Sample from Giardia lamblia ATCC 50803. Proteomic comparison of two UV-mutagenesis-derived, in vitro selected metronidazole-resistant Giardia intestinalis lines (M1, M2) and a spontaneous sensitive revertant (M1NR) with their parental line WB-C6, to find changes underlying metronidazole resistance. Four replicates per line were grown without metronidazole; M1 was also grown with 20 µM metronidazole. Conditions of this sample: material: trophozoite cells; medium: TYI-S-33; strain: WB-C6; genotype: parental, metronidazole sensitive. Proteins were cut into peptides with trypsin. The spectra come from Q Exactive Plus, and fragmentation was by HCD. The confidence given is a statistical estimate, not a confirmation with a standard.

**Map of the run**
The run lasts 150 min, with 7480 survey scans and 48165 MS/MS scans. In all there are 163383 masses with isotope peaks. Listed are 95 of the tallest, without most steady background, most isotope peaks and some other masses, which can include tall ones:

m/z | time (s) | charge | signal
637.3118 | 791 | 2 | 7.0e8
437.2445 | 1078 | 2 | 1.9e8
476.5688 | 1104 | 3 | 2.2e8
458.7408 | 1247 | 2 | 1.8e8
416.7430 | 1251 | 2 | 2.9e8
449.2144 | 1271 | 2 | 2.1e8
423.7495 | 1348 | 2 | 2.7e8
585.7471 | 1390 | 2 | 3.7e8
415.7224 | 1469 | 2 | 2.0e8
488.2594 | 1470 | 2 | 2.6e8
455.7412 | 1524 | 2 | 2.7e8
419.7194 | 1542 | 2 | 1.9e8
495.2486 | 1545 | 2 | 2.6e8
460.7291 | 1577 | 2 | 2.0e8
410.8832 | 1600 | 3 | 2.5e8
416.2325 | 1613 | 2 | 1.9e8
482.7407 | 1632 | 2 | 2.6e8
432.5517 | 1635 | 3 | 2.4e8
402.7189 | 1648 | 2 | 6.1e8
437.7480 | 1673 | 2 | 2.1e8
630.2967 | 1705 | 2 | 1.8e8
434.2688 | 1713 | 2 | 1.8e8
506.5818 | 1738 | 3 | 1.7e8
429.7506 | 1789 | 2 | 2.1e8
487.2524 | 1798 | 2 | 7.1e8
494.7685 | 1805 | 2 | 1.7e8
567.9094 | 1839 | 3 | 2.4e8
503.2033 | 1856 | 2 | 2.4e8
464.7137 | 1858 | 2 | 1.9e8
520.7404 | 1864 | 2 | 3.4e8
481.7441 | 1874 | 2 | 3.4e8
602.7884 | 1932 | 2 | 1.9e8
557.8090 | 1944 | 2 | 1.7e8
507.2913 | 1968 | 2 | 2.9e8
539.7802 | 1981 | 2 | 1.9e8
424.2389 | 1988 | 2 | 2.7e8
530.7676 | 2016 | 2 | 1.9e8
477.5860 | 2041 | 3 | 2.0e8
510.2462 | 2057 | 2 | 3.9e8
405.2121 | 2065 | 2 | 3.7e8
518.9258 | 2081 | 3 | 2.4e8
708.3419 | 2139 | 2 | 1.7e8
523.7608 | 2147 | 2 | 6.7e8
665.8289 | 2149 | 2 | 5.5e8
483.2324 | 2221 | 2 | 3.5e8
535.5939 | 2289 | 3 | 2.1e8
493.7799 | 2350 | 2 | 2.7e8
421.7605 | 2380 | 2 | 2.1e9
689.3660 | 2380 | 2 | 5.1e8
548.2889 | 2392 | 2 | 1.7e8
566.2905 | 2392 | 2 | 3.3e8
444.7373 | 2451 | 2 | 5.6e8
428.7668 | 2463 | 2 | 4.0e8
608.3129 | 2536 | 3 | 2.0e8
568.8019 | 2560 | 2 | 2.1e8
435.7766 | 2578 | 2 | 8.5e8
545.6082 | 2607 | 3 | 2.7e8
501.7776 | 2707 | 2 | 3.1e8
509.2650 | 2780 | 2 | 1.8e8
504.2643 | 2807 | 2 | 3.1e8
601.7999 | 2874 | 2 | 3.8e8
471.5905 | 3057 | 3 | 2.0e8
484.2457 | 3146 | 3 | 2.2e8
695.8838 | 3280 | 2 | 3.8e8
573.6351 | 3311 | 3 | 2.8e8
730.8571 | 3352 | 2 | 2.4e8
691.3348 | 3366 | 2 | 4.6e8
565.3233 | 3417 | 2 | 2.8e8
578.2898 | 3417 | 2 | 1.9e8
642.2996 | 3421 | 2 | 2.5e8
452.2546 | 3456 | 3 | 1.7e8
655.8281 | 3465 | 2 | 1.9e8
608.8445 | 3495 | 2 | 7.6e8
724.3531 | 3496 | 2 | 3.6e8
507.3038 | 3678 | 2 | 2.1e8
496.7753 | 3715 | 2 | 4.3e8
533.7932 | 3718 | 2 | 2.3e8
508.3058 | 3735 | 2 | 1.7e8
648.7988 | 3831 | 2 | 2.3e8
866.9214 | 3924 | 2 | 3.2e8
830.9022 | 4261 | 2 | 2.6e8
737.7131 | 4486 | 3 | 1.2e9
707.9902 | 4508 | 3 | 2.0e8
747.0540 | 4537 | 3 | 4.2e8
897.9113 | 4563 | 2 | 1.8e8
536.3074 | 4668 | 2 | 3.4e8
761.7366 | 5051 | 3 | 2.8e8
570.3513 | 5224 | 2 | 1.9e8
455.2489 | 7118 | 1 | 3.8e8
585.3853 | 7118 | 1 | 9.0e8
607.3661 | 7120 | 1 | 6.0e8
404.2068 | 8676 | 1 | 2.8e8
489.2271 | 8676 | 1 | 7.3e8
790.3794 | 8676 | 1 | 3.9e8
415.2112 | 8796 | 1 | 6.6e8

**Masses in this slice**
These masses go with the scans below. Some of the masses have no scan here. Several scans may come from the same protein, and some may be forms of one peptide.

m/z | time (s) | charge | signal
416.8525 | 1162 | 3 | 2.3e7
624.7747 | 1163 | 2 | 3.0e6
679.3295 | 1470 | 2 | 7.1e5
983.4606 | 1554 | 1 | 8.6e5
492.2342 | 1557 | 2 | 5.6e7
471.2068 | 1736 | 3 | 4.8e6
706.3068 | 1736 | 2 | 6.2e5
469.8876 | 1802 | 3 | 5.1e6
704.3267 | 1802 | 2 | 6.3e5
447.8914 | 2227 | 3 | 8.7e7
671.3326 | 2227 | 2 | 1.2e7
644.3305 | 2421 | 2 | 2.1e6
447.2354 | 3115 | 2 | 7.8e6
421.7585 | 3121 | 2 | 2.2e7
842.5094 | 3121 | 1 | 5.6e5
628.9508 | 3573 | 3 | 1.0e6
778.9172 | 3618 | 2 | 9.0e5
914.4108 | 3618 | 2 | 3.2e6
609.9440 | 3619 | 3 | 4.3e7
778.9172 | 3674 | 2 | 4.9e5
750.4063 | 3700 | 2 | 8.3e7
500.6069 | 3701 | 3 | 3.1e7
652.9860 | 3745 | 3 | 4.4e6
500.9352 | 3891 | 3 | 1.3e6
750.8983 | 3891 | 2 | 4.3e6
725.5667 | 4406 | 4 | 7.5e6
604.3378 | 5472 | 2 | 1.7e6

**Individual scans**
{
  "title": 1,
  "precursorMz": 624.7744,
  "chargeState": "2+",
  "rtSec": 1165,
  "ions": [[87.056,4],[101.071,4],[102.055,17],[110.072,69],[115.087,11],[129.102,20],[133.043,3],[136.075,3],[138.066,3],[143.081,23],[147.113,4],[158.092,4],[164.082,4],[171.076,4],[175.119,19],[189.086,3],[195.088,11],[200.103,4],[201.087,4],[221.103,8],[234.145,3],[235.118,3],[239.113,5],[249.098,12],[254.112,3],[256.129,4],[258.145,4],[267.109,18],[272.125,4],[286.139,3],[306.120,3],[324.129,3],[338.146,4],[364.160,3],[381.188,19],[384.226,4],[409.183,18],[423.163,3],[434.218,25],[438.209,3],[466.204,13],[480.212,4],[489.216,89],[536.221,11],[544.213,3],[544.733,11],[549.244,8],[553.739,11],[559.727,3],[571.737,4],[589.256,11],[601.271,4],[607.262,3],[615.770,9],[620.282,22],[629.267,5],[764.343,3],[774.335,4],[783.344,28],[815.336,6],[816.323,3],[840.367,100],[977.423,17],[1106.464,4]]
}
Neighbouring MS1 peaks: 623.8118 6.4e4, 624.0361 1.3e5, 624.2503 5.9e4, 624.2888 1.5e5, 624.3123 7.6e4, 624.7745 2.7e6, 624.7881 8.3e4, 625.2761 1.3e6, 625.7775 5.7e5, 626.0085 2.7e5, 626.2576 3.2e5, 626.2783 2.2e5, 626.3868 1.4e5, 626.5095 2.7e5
What it could be:
1) AAEHGYADC(cam)VR | 99%
Marked peaks:
Imm-E 102.055
Imm-H 110.072
a2 115.087
Imm-C(cam) 133.043
Imm-Y 136.075
b2 143.081
y1-NH3 158.092
y1 175.119
int. HG 195.088
int. AE 201.087
int. EH-CO 239.113
int. EH-H2O 249.098
b3-H2O 254.112
int. EH 267.109
b3 272.125
int. EHG-H2O 306.120
int. EHG 324.129
int. AEH 338.146
a4 381.188
b4 409.183
y3 434.218
a5 438.209
b5 466.204
y8-H2O²⁺ 480.212
y8²⁺ 489.216
y9-H2O²⁺ 544.733
y4 549.244
y9²⁺ 553.739
y10²⁺ 589.256
a6 601.271
precursor-H2O²⁺ 615.770
y5 620.282
b6 629.267
y6 783.344
b8 815.336
y7 840.367
y8 977.423
y9 1106.464

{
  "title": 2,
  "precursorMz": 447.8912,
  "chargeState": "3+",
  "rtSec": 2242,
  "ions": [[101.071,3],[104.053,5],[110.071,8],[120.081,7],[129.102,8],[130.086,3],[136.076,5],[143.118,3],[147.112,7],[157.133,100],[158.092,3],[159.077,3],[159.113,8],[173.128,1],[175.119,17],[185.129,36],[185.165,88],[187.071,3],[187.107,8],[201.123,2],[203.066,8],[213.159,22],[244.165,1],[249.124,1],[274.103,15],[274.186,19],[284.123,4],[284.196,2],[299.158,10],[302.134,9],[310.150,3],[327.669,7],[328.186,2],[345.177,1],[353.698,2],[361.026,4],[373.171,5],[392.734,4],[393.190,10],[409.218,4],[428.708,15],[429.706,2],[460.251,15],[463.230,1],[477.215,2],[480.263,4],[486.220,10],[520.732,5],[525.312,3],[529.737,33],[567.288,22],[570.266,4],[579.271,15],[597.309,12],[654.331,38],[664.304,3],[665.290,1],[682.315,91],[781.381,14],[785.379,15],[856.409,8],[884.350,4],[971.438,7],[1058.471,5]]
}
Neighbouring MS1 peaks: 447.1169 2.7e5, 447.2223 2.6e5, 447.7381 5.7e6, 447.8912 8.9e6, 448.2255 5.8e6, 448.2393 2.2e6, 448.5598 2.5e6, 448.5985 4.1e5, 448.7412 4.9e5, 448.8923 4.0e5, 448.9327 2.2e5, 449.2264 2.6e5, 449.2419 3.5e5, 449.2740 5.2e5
What it could be:
1) AIVSDAMGHGEVR | 99%
Marked peaks:
Imm-M 104.053
Imm-H 110.071
a2 157.133
y1-NH3 158.092
int. DA-CO 159.077
int. VS-CO 159.113
y1 175.119
b2 185.129
int. IV-CO 185.165
int. DA 187.071
int. VS 187.107
int. SD 203.066
int. IV 213.159
int. SDA 274.103
y2 274.186
int. VSD-H2O 284.123
b3 284.196
y5²⁺ 299.158
int. VSD 302.134
y6²⁺ 327.669
int. VSDA 373.171
y7²⁺ 393.190
y8²⁺ 428.708
y4 460.251
y9-H2O²⁺ 477.215
y9²⁺ 486.220
y10-H2O²⁺ 520.732
y10²⁺ 529.737
y11-H2O²⁺ 570.266
y11²⁺ 579.271
y5 597.309
y6 654.331
y7 785.379
y8 856.409
y9 971.438
y10 1058.471

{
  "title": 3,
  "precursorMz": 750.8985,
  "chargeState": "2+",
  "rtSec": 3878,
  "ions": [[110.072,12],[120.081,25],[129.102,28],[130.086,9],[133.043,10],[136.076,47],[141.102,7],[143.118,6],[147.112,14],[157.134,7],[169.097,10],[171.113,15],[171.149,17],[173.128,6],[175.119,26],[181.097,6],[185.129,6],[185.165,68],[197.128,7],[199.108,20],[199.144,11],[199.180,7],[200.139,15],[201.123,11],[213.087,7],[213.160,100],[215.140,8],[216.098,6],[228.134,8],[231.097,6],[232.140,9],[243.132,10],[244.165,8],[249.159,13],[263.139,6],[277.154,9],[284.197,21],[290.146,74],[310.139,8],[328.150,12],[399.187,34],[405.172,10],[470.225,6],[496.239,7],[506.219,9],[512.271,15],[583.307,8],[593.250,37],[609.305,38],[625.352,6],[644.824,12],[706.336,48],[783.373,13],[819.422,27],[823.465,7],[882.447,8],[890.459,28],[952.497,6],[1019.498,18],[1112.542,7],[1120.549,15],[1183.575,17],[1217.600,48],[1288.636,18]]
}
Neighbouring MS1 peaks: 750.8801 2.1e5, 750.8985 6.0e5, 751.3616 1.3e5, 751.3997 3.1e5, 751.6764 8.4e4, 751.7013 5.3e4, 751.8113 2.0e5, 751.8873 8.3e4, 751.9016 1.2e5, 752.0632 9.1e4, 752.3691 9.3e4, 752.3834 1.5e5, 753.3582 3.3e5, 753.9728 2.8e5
What it could be:
1) VLAPTEAIISTN(deam)DR | 99%
Marked peaks:
int. AP-CO 141.102
int. LA-CO 157.134
int. AP 169.097
int. PT-CO 171.113
int. IS-CO 173.128
y1 175.119
int. PT-H2O 181.097
int. LA 185.129
a2 185.165
int. PT 199.108
int. IS 201.123
int. TE-H2O 213.087
b2 213.160
int. TE 231.097
b3 284.197
y2 290.146
int. PTE-H2O 310.139
int. PTE 328.150
int. APTE 399.187
y3 405.172
y4 506.219
int. PTEAI 512.271
y5 593.250
y11²⁺ 609.305
int. PTEAII 625.352
y12²⁺ 644.824
y6 706.336
y7 819.422
y8 890.459
y9 1019.498
y10 1120.549
y11 1217.600
y12 1288.636

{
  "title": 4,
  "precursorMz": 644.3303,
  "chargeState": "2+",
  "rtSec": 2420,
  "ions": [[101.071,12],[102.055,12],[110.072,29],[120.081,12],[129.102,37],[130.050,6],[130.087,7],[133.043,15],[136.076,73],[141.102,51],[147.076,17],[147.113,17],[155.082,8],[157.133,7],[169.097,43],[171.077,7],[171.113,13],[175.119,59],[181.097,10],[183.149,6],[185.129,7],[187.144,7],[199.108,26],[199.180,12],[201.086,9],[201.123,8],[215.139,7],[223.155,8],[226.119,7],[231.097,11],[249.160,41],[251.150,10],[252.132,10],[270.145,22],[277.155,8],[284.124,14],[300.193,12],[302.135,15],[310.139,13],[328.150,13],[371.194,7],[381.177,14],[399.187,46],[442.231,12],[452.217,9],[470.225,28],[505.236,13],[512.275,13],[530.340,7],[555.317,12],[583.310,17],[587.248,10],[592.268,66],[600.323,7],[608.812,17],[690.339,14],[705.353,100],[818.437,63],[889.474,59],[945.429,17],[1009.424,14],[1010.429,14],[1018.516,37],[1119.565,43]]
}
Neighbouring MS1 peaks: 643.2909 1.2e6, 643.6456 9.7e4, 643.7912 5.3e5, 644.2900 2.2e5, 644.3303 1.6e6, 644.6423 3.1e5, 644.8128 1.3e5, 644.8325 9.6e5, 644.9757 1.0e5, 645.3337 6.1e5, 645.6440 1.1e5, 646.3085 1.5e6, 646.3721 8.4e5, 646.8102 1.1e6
What it could be:
1) APTEAIISTNDR | 99%
Marked peaks:
Imm-E 102.055
a2 141.102
int. AI-CO 157.133
b2 169.097
int. PT-CO 171.113
y1 175.119
int. PT-H2O 181.097
int. AI 185.129
int. PT 199.108
int. EA 201.086
int. IS 201.123
int. TE 231.097
b3-H2O 252.132
b3 270.145
int. TEA-H2O 284.124
int. TEA 302.135
int. PTE-H2O 310.139
int. PTE 328.150
a4 371.194
b4-H2O 381.177
b4 399.187
a5 442.231
b5-H2O 452.217
b5 470.225
y4 505.236
int. PTEAI 512.275
a6 555.317
b6 583.310
y5 592.268
y11²⁺ 608.812
y6 705.353
y7 818.437
y8 889.474
y9 1018.516
y10 1119.565

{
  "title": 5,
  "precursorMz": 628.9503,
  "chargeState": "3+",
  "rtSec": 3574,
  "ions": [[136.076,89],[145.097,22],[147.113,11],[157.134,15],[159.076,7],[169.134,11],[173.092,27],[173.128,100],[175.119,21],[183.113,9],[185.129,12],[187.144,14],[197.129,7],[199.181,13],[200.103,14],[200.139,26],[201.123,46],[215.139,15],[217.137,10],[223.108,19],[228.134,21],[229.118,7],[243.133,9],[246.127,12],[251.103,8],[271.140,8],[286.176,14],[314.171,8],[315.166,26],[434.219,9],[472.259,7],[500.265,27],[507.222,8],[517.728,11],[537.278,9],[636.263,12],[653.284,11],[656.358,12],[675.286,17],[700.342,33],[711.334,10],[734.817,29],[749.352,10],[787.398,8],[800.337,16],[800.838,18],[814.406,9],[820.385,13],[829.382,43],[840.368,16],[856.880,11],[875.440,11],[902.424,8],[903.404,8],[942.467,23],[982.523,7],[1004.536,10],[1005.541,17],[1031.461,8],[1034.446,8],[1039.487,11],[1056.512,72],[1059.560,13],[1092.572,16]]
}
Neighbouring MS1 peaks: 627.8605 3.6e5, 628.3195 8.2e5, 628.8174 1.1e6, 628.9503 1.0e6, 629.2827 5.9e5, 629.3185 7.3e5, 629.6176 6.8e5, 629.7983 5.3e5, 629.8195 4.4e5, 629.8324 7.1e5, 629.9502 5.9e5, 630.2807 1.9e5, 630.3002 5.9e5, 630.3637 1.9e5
Against scan 1, the neutral mass is about 636.29 Da heavier. Recurring here: scan 1's y1, y3 and y7.
What it could be:
1) TALMYAAEH(cam)GYADC(cam)VR | 65%
2) TALMYAAEHGYAD(cam)C(cam)VR | 5%
Same sequence; the site is what is uncertain.
Marked peaks for the first candidate:
Imm-Y 136.076
a2 145.097
b2 173.092
y1 175.119
b3 286.176
y3 434.219
y8²⁺ 517.728
y11²⁺ 653.284
y12²⁺ 734.817
y13²⁺ 800.337
y13²⁺ isotope 800.838
y7 840.368
y14²⁺ 856.880
y8 1034.446

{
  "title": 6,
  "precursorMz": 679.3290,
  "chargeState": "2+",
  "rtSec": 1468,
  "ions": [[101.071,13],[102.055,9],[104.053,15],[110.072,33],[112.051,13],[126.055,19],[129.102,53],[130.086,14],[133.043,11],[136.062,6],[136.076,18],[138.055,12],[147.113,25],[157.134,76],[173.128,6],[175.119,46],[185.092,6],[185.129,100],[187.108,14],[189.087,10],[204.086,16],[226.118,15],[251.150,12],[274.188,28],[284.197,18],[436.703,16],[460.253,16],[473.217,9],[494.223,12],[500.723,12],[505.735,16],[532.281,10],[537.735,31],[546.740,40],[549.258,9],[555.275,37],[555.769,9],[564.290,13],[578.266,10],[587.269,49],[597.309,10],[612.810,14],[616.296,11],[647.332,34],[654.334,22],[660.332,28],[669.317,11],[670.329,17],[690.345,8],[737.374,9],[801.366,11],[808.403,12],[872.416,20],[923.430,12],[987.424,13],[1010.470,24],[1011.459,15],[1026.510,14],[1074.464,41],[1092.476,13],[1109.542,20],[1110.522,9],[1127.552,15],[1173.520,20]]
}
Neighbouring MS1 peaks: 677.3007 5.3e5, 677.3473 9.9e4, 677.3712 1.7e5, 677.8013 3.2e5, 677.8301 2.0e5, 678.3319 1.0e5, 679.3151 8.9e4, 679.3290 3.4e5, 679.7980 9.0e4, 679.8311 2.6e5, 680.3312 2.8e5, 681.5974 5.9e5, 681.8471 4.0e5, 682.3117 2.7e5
Against scan 2, the neutral mass is about 15.99 Da heavier. Recurring here: scan 2's b2, b3, y1, y2, y4, y5 and y6. Shifted by that mass, divided by the ion's charge: that scan's y7 to 801.366, y8²⁺ to 436.703, y9 to 987.424, y9²⁺ to 494.223, y10 to 1074.464.
What it could be:
1) AIVSDAM(ox)GHGEVR | 99%
Marked peaks:
Imm-E 102.055
Imm-M 104.053
Imm-H 110.072
a2 157.134
y1 175.119
b2 185.129
int. VS 187.108
y2 274.188
b3 284.197
y8²⁺ 436.703
y4 460.253
y9²⁺ 494.223
y10-CH4SO²⁺ 505.735
y10²⁺ 537.735
y11-H2O²⁺ 578.266
y11²⁺ 587.269
y5 597.309
precursor-CH4SO²⁺ 647.332
y6 654.334
precursor-H2O²⁺ 670.329
y7-CH4SO 737.374
y7 801.366
y8-CH4SO 808.403
y9-CH4SO 923.430
y9 987.424
y10-CH4SO 1010.470
y10 1074.464
y11 1173.520

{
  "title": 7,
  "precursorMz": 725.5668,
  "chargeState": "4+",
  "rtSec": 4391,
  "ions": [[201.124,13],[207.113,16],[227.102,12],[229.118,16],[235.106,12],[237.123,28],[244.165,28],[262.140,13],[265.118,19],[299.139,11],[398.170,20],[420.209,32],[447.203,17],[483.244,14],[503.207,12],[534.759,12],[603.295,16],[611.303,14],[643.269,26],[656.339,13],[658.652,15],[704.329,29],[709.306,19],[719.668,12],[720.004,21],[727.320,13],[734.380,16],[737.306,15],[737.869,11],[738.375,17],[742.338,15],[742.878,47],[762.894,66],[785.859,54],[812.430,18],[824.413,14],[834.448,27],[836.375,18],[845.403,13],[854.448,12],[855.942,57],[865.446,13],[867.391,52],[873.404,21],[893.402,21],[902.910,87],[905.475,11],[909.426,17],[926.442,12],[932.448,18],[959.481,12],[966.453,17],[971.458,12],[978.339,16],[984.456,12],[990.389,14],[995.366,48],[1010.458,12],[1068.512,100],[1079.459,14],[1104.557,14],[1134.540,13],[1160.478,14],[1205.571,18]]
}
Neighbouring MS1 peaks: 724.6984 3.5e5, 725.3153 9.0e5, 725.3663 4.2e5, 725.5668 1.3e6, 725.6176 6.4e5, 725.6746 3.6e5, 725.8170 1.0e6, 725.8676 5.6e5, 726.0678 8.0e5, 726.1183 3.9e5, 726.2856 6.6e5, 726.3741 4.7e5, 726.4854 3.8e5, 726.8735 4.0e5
What it could be:
1) YTTDNNGNDVAYYAMHPWEHVSADK via the M+1 peak | 99%
Marked peaks:
a2 237.123
y2 262.140
b2 265.118
int. AYY 398.170
y4 420.209
int. YAMH 503.207
y9²⁺ 534.759
y10²⁺ 603.295
y6 656.339
y12²⁺ 704.329
y13²⁺ 785.859
y14²⁺ 867.391
y15²⁺ 902.910
y8 971.458
b9-NH3 978.339
b9 995.366
y9 1068.512
y10 1205.571

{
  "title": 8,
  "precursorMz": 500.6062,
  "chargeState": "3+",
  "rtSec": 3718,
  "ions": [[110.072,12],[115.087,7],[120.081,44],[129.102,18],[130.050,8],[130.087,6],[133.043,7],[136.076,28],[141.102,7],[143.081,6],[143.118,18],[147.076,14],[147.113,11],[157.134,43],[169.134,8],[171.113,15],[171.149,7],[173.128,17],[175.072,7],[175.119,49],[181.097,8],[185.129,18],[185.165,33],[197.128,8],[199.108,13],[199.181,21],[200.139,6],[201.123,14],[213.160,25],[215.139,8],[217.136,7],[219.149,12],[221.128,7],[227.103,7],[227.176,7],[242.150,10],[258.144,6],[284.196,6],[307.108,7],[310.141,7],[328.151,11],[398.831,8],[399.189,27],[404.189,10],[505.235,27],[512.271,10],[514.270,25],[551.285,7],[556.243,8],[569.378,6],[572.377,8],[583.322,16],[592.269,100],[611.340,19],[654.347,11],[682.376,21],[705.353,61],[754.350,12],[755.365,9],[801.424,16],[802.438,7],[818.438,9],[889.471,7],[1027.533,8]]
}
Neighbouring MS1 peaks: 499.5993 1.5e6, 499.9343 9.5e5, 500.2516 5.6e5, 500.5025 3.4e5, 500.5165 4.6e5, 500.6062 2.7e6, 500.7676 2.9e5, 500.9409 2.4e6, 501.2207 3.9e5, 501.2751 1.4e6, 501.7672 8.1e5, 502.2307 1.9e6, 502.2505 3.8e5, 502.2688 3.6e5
Against scan 3, the neutral mass is about 0.99 Da lighter. Recurring here: that scan's b2, b3 and y1. Shifted by that mass: that scan's y3 to 404.189, y4 to 505.235, y5 to 592.269, y6 to 705.353, y7 to 818.438.
What it could be:
1) VLAPTEAIISTNDR | 99%
Marked peaks:
y1 175.119
a2 185.165
b2 213.160
b3 284.196
int. PTE-H2O 310.141
int. PTE 328.151
int. APTE 399.189
y3 404.189
y4 505.235
int. PTEAI 512.271
y10-H2O²⁺ 551.285
y5 592.269
b6 611.340
b7 682.376
y6 705.353
y7 818.438
y8 889.471

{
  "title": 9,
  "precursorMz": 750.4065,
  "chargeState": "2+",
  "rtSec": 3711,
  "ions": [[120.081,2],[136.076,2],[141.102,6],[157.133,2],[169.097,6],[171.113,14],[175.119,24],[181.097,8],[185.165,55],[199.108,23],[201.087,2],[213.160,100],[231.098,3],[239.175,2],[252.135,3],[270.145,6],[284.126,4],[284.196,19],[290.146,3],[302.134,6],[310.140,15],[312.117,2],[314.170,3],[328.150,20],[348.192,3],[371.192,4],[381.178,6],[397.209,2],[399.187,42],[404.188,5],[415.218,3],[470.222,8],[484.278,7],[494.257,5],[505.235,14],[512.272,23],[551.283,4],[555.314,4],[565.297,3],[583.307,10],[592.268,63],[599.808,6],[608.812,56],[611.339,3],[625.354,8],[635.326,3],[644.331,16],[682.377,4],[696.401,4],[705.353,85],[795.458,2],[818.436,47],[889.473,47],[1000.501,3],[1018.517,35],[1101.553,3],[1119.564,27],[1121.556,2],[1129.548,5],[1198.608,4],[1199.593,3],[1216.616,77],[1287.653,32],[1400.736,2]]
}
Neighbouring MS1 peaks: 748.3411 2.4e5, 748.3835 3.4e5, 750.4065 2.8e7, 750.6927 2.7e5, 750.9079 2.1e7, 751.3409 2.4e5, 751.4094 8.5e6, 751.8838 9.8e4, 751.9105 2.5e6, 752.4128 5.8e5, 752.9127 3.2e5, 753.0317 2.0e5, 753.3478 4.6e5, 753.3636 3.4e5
The same neutral mass as scan 8, in a different charge state and at about the same time. The peaks in common include scan 8's b7, y1, y3, y4, y5, y6, y7 and y8.
What it could be:
1) VLAPTEAIISTNDR | 99%
Marked peaks:
int. AP-CO 141.102
int. AP 169.097
int. PT-CO 171.113
y1 175.119
int. PT-H2O 181.097
a2 185.165
int. PT 199.108
int. EA 201.087
b2 213.160
int. TE 231.098
int. APT-H2O 252.135
int. APT 270.145
int. TEA-H2O 284.126
b3 284.196
y2 290.146
int. TEA 302.134
int. PTE-H2O 310.140
int. EAI 314.170
int. PTE 328.150
int. APTE 399.187
y3 404.188
int. TEAI 415.218
y4 505.235
int. PTEAI 512.272
y10-H2O²⁺ 551.283
y5 592.268
y11-H2O²⁺ 599.808
y11²⁺ 608.812
b6 611.339
int. PTEAII 625.354
y12-H2O²⁺ 635.326
y12²⁺ 644.331
b7 682.377
y6 705.353
b8 795.458
y7 818.436
y8 889.473
y9-H2O 1000.501
y9 1018.517
y10-H2O 1101.553
y10 1119.564
y11-H2O 1198.608
y11-NH3 1199.593
y11 1216.616
y12 1287.653
y13 1400.736

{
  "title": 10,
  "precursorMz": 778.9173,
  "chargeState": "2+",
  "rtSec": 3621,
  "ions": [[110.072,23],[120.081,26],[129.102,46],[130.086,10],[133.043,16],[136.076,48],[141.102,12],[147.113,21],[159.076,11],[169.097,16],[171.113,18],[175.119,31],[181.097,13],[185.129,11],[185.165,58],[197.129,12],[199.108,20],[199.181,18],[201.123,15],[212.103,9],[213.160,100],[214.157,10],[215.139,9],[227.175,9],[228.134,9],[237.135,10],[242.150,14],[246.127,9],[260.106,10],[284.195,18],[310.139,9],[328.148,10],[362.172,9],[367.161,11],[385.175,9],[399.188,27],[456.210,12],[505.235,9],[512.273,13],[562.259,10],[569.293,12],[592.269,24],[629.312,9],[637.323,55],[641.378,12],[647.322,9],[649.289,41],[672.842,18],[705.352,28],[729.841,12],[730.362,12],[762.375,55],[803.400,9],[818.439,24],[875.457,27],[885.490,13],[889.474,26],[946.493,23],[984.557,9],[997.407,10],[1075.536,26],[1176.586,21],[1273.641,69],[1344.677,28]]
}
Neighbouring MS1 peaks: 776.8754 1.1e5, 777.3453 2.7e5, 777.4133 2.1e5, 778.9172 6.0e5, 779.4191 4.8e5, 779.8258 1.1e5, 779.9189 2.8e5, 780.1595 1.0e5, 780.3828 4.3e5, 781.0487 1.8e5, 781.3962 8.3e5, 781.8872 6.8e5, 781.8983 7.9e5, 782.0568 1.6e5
Compared with scan 9, this peptide measures about 57.02 Da heavier. Shared peaks include that scan's b2, b3 and y1. Moved by the same mass: that scan's y4 to 562.259, y5 to 649.289, y6 to 762.375, y7 to 875.457, y8 to 946.493.
What it could be:
1) VLAPTEAIISTND(cam)R | 60%
2) VLAPTE(cam)AIISTNDR | 5%
Same sequence; the site is what is uncertain.
Marked peaks for the first candidate:
int. AP-CO 141.102
int. AP 169.097
int. PT-CO 171.113
y1 175.119
int. PT-H2O 181.097
int. LA 185.129
a2 185.165
int. PT 199.108
int. II-CO 199.181
int. IS 201.123
b2 213.160
int. II 227.175
b3 284.195
int. PTE-H2O 310.139
int. PTE 328.148
int. APTE 399.188
int. PTEAI 512.273
y4 562.259
y11²⁺ 637.323
y5 649.289
y12²⁺ 672.842
y6 762.375
y7 875.457
y8 946.493
y9 1075.536
y10 1176.586
y11 1273.641
y12 1344.677

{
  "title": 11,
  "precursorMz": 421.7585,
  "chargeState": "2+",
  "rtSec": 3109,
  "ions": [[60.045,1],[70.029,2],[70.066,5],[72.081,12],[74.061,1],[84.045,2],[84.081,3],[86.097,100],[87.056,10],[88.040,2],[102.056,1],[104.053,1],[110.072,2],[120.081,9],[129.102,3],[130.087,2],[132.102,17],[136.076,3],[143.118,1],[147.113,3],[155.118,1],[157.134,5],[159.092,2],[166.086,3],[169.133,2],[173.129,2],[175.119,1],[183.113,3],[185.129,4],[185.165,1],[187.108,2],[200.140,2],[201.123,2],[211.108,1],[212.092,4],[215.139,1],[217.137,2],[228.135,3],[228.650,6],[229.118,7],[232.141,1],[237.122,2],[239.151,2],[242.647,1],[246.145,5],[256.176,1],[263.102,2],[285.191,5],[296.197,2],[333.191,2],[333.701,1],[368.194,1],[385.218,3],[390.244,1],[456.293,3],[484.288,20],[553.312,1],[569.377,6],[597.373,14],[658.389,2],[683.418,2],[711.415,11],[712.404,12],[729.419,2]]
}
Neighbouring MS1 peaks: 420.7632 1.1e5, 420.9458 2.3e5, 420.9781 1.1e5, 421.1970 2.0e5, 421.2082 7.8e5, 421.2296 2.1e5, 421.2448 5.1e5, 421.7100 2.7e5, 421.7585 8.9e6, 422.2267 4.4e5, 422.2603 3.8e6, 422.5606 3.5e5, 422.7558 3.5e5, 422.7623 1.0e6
What it could be:
1) VREVLNL | 99%
Marked peaks:
Imm-V 72.081
Imm-E-H2O 84.045
Imm-L/I 86.097
Imm-N 87.056
Imm-E 102.056
y1 132.102
y2-H2O 228.135
y2-NH3 229.118
b2-NH3 239.151
b4²⁺ 242.647
y2 246.145
b2 256.176
b3-NH3 368.194
b3 385.218
a4 456.293
b4 484.288
a5 569.377
b5 597.373
a6 683.418
b6 711.415

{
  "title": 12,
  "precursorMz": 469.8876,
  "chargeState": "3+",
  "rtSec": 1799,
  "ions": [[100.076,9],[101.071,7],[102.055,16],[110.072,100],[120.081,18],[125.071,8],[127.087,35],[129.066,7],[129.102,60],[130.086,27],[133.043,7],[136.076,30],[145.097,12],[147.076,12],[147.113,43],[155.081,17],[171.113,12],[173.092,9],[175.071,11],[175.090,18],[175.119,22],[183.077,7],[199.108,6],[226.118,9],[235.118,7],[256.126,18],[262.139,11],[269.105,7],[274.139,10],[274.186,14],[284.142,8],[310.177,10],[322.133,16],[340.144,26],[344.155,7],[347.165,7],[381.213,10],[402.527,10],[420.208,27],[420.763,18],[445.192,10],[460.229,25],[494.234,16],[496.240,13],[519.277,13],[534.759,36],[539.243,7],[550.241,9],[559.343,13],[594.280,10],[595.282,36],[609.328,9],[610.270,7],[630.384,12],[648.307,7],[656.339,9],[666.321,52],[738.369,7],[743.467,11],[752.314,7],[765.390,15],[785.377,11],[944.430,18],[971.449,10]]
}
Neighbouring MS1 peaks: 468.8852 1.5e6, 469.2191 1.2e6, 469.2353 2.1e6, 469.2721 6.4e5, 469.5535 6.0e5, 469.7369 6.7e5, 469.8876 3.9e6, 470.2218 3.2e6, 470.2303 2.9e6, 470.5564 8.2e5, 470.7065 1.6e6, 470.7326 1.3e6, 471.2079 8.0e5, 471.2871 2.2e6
What it could be:
1) AMHPWEHVSADK | 99%
Marked peaks:
Imm-E 102.055
Imm-H 110.072
y1-H2O 129.102
y1-NH3 130.086
y1 147.113
a2 175.090
y2 262.139
b3-H2O 322.133
b3 340.144
y10³⁺ 402.527
y4 420.208
b7²⁺ 445.192
y5 519.277
y9²⁺ 534.759
int. HPWE 550.241
y10-H2O²⁺ 594.280
y6 656.339
b6 752.314
y7 785.377
y8 971.449

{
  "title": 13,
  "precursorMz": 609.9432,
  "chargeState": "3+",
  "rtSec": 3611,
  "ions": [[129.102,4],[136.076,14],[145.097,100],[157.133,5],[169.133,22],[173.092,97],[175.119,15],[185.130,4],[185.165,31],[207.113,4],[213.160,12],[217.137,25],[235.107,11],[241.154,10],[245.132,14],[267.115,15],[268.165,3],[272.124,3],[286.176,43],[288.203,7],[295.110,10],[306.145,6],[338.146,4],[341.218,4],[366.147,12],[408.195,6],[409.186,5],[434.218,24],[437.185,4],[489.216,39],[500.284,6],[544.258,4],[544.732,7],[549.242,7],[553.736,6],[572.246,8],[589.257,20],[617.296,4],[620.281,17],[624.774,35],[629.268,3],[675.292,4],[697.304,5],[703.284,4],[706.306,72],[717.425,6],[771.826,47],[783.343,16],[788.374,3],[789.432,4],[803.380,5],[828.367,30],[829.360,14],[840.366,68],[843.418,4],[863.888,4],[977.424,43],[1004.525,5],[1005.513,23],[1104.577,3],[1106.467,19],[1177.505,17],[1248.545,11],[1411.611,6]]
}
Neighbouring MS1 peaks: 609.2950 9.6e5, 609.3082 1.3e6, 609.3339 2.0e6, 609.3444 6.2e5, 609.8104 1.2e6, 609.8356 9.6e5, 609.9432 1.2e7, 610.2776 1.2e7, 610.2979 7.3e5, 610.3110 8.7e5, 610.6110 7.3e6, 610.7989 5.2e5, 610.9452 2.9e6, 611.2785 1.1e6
Relative to scan 1, this peptide measures about 579.27 Da heavier. The peaks in common include scan 1's y5, y6, y7, y8, y8²⁺, y9, y9²⁺ and y10²⁺.
What it could be:
1) TALMYAAEHGYADC(cam)VR | 99%
Marked peaks:
Imm-Y 136.076
a2 145.097
int. AL-CO 157.133
b2 173.092
y1 175.119
int. AL 185.130
int. YA-CO 207.113
int. LM-CO 217.137
int. YA 235.107
int. LM 245.132
int. MY-CO 267.115
b3-H2O 268.165
int. AAE 272.124
b3 286.176
int. MY 295.110
int. YAA 306.145
int. AEH 338.146
int. MYA 366.147
int. LMY 408.195
int. AAEH 409.186
y3 434.218
int. MYAA 437.185
y8²⁺ 489.216
y9-H2O²⁺ 544.732
y4 549.242
y9²⁺ 553.736
y10²⁺ 589.257
y5 620.281
y11²⁺ 624.774
y12-H2O²⁺ 697.304
y12²⁺ 706.306
y13²⁺ 771.826
y6 783.343
y14²⁺ 828.367
y7 840.366
y15²⁺ 863.888
y8 977.424
y9 1106.467
y10 1177.505
y11 1248.545
y12 1411.611

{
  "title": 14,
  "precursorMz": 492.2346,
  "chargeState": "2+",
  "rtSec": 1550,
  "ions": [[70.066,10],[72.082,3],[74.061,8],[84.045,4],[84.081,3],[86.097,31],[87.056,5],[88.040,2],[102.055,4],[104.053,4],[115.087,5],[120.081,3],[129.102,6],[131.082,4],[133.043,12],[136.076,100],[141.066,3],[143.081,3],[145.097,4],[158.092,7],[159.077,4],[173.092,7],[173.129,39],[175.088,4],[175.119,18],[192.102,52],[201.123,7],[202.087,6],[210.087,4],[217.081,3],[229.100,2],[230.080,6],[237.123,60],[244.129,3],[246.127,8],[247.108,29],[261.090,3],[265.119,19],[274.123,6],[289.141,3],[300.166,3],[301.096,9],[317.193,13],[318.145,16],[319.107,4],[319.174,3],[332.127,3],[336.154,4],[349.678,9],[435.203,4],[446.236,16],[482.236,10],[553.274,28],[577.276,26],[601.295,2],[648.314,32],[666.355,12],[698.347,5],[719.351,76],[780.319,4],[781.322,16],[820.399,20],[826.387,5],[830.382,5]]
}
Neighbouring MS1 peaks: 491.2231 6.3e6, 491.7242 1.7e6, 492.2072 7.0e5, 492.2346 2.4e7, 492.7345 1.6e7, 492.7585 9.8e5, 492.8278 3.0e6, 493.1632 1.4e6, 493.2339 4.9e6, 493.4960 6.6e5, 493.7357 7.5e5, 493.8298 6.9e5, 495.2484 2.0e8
What it could be:
1) YTAAMEAAR | 99%
Marked peaks:
Imm-T 74.061
Imm-E-H2O 84.045
Imm-E 102.055
Imm-M 104.053
int. AA-CO 115.087
Imm-Y 136.076
int. AA 143.081
int. TA-CO 145.097
y1-NH3 158.092
int. TA 173.092
y1 175.119
a2 237.123
int. TAA 244.129
b2-H2O 247.108
int. ME 261.090
b2 265.119
int. AAM 274.123
y5²⁺ 289.141
y3-NH3 300.166
y3 317.193
b3-H2O 318.145
int. AME 332.127
b3 336.154
y4 446.236
y5 577.276
y6 648.314
y7 719.351
y8 820.399

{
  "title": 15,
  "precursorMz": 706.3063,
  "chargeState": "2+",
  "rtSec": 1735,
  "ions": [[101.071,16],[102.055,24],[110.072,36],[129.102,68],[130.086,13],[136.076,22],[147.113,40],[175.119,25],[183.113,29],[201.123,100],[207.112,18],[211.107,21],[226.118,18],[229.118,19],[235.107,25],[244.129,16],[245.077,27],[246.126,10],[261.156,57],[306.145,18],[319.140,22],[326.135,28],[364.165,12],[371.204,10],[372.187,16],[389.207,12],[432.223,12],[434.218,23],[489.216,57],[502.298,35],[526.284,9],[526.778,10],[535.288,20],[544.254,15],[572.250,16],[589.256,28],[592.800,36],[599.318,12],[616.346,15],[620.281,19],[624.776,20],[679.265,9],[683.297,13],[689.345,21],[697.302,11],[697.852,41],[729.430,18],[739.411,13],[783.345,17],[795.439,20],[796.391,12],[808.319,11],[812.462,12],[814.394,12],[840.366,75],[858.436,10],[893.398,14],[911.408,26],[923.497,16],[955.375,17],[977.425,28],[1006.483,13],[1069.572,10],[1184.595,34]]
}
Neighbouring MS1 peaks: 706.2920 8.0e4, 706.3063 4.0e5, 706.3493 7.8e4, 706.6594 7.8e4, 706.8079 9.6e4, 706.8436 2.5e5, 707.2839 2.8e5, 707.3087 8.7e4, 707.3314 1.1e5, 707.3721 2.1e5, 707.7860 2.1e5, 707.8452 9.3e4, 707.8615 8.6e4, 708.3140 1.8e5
Compared with scan 1, this peptide measures about 163.06 Da heavier. Recurring here: scan 1's y1, y3, y5, y6, y7, y8, y8²⁺ and y10²⁺. Moved by the same mass: that scan's b2 to 306.145 (b3 here), b4 to 572.250 (b5 here).
What it could be:
1) YAAEHGYADC(cam)VR | 99%
Marked peaks:
Imm-E 102.055
Imm-H 110.072
Imm-Y 136.076
y1 175.119
a2 207.112
b2 235.107
b3 306.145
y3 434.218
y8²⁺ 489.216
a5 544.254
b5 572.250
y10²⁺ 589.256
y5 620.281
y11²⁺ 624.776
precursor-H2O²⁺ 697.302
y6 783.345
y7 840.366
y8 977.425

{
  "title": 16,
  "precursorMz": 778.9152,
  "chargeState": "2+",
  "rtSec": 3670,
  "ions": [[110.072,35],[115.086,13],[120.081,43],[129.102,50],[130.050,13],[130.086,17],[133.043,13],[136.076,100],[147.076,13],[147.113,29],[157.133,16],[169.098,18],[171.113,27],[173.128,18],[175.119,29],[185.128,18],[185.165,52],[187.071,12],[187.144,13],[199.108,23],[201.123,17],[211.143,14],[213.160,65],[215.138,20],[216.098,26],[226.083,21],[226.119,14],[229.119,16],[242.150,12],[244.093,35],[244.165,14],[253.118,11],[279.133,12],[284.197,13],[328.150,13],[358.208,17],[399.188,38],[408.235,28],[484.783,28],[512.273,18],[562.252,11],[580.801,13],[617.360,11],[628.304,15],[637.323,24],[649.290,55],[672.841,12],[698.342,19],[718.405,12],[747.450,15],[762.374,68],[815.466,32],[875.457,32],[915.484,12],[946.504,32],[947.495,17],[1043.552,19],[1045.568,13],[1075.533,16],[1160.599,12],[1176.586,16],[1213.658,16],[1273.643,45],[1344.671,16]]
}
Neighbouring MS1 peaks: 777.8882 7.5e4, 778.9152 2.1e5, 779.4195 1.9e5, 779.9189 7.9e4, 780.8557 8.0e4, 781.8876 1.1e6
Against scan 9, the neutral mass is about 57.02 Da heavier. The peaks in common include scan 9's b2, b3 and y1. Shifted by that mass: that scan's y5 to 649.290, y6 to 762.374, y7 to 875.457, y8 to 946.504, y9 to 1075.533.
What it could be:
1) VLAPTEAIISTND(cam)R | 70%
Marked peaks:
y1 175.119
a2 185.165
b2 213.160
b3 284.197
int. PTE 328.150
int. APTE 399.188
int. PTEAI 512.273
y11²⁺ 637.323
y5 649.290
y12²⁺ 672.841
y6 762.374
y7 875.457
y8 946.504
y9 1075.533
y10 1176.586
y11 1273.643
y12 1344.671

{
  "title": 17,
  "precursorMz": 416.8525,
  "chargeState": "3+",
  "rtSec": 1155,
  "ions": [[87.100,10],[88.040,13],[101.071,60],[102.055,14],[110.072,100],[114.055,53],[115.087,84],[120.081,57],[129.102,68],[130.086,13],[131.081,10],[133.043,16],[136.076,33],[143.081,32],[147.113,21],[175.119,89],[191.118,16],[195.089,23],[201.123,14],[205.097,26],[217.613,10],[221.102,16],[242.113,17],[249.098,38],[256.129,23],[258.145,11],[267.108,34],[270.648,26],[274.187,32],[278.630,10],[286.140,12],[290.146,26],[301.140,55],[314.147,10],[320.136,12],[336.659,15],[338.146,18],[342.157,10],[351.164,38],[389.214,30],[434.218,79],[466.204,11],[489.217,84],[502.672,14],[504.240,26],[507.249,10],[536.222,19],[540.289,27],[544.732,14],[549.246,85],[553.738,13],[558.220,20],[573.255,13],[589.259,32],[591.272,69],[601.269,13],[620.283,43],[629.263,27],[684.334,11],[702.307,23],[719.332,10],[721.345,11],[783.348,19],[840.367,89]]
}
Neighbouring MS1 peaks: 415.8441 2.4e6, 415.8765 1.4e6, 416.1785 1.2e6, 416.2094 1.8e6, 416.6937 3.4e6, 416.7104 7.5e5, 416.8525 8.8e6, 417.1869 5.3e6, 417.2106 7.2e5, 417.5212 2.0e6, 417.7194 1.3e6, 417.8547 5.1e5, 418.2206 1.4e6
Same neutral mass as scan 1, at another charge and at about the same time. The peaks in common include scan 1's y3, y4, y5, y6, y7, y8²⁺, y9²⁺ and y10²⁺.
What it could be:
1) AAEHGYADC(cam)VR | 99%
Marked peaks:
Imm-D 88.040
Imm-E 102.055
Imm-H 110.072
a2 115.087
Imm-C(cam) 133.043
Imm-Y 136.076
b2 143.081
y1 175.119
int. HG 195.089
b4²⁺ 205.097
y3²⁺ 217.613
int. EH-H2O 249.098
int. EH 267.108
y2 274.187
int. AEH-H2O 320.136
int. AEH 338.146
y3 434.218
b5 466.204
y8²⁺ 489.217
y9-H2O²⁺ 544.732
y4 549.246
y9²⁺ 553.738
y10²⁺ 589.259
a6 601.269
y5 620.283
b6 629.263
y6 783.348
y7 840.367

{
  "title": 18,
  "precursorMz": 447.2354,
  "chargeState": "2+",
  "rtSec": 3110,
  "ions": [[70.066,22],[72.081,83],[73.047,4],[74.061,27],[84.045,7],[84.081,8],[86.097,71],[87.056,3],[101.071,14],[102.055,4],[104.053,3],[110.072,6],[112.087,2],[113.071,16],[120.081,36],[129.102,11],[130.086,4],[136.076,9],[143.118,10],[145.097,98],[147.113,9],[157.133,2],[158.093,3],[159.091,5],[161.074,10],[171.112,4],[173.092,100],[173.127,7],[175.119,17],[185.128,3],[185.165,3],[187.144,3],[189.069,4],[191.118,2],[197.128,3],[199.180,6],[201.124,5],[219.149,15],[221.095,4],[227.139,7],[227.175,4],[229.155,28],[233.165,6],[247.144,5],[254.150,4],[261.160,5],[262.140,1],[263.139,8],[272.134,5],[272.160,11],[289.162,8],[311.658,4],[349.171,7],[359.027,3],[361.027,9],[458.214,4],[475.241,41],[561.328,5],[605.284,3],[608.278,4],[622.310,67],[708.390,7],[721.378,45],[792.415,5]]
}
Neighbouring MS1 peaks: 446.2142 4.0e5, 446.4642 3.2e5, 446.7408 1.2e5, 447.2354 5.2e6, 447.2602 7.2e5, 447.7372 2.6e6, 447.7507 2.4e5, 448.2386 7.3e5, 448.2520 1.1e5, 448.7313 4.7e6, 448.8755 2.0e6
What it could be:
1) TAVFWNR | 99%
Marked peaks:
Imm-V 72.081
a1 74.061
Imm-N 87.056
Imm-R-NH3 112.087
Imm-F 120.081
int. AV-CO 143.118
a2 145.097
y1-NH3 158.093
Imm-W 159.091
int. AV 171.112
b2 173.092
y1 175.119
int. VF-CO 219.149
int. VF 247.144
b3-H2O 254.150
y2-NH3 272.134
b3 272.160
y2 289.162
y4²⁺ 311.658
y3-NH3 458.214
y3 475.241
y4-NH3 605.284
y4 622.310
y5 721.378
y6 792.415

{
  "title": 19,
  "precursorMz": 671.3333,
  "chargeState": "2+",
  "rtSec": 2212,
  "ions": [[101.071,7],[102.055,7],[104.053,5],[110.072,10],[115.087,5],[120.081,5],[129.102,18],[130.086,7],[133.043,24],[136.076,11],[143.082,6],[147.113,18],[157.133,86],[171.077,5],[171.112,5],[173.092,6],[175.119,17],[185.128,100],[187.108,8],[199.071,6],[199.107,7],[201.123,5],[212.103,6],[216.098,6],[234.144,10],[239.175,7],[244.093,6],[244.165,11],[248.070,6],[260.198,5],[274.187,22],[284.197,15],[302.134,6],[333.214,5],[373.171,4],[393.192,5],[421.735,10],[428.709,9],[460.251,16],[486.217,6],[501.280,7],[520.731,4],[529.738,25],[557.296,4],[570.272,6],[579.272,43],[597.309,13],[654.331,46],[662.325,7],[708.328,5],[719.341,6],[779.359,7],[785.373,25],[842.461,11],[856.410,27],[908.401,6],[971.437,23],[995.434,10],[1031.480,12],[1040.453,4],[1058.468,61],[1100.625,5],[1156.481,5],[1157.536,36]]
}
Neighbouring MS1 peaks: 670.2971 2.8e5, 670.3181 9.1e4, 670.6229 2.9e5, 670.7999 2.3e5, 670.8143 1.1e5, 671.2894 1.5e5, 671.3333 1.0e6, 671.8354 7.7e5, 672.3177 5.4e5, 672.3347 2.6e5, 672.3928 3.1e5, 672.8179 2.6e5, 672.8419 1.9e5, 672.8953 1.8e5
The same neutral mass as scan 2, at another charge. Shared peaks include scan 2's y7²⁺, y8, y8²⁺, y9, y9²⁺, y10, y10²⁺ and y11²⁺.
What it could be:
1) AIVSDAMGHGEVR | 99%
Marked peaks:
Imm-E 102.055
Imm-M 104.053
Imm-H 110.072
a2 157.133
y1 175.119
b2 185.128
int. VS 187.108
y2 274.187
b3 284.197
int. VSD 302.134
int. VSDA 373.171
y7²⁺ 393.192
y8²⁺ 428.709
y4 460.251
y9²⁺ 486.217
y10-H2O²⁺ 520.731
y10²⁺ 529.738
b6 557.296
y11-H2O²⁺ 570.272
y11²⁺ 579.272
y5 597.309
y6 654.331
precursor-H2O²⁺ 662.325
y7 785.373
y8 856.410
y9 971.437
y10-H2O 1040.453
y10 1058.468
y11 1157.536

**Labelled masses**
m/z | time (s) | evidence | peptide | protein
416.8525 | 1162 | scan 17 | AAEHGYADC(cam)VR | Kinase, NEK (A8BH19)
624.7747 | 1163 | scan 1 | AAEHGYADC(cam)VR | Kinase, NEK (A8BH19)
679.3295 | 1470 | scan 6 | AIVSDAM(ox)GHGEVR | Kinase, NEK (A8BH19)
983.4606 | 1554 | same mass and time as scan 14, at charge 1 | YTAAMEAAR | Kinase, NEK (A8BH19)
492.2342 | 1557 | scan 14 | YTAAMEAAR | Kinase, NEK (A8BH19)
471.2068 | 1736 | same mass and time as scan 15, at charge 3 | YAAEHGYADC(cam)VR | Kinase, NEK (A8BH19)
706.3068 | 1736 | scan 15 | YAAEHGYADC(cam)VR | Kinase, NEK (A8BH19)
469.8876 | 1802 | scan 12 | AMHPWEHVSADK | Kinase, NEK (A8BH19)
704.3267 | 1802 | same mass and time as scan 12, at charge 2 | AMHPWEHVSADK | Kinase, NEK (A8BH19)
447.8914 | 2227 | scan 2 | AIVSDAMGHGEVR | Kinase, NEK (A8BH19)
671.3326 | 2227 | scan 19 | AIVSDAMGHGEVR | Kinase, NEK (A8BH19)
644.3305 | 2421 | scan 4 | APTEAIISTNDR | Kinase, NEK (A8BH19)
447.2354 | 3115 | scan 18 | TAVFWNR | Kinase, NEK (A8BH19)
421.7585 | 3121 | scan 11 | VREVLNL | Kinase, NEK (A8BH19)
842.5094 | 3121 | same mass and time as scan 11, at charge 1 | VREVLNL | Kinase, NEK (A8BH19)
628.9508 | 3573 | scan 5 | TALMYAAEH(cam)GYADC(cam)VR (uncertain) | Kinase, NEK (A8BH19), if the peptide is right
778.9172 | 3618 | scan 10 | VLAPTEAIISTND(cam)R (uncertain) | Kinase, NEK (A8BH19), if the peptide is right
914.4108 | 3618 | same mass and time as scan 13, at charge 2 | TALMYAAEHGYADC(cam)VR | Kinase, NEK (A8BH19)
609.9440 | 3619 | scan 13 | TALMYAAEHGYADC(cam)VR | Kinase, NEK (A8BH19)
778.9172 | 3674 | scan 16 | VLAPTEAIISTND(cam)R (uncertain) | Kinase, NEK (A8BH19), if the peptide is right
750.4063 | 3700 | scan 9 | VLAPTEAIISTNDR | Kinase, NEK (A8BH19)
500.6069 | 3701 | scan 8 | VLAPTEAIISTNDR | Kinase, NEK (A8BH19)
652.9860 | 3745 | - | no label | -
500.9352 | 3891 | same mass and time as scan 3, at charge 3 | VLAPTEAIISTN(deam)DR | Kinase, NEK (A8BH19)
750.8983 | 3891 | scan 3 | VLAPTEAIISTN(deam)DR | Kinase, NEK (A8BH19)
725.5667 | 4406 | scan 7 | YTTDNNGNDVAYYAMHPWEHVSADK via the M+1 peak | Kinase, NEK (A8BH19)
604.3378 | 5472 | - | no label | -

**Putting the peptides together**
- Scans 1, 2, 3, 4, 6, 7, 8, 9, 11, 12, 13, 14, 15, 17, 18 and 19: 11 peptides of Kinase, NEK (GL50803_0015409, A8BH19). These scans cover residues 354-382, 424-430, 436-449, 456-464, 481-505 and 509-515 of its 515 residues. Scans 5, 10 and 16 may belong here too.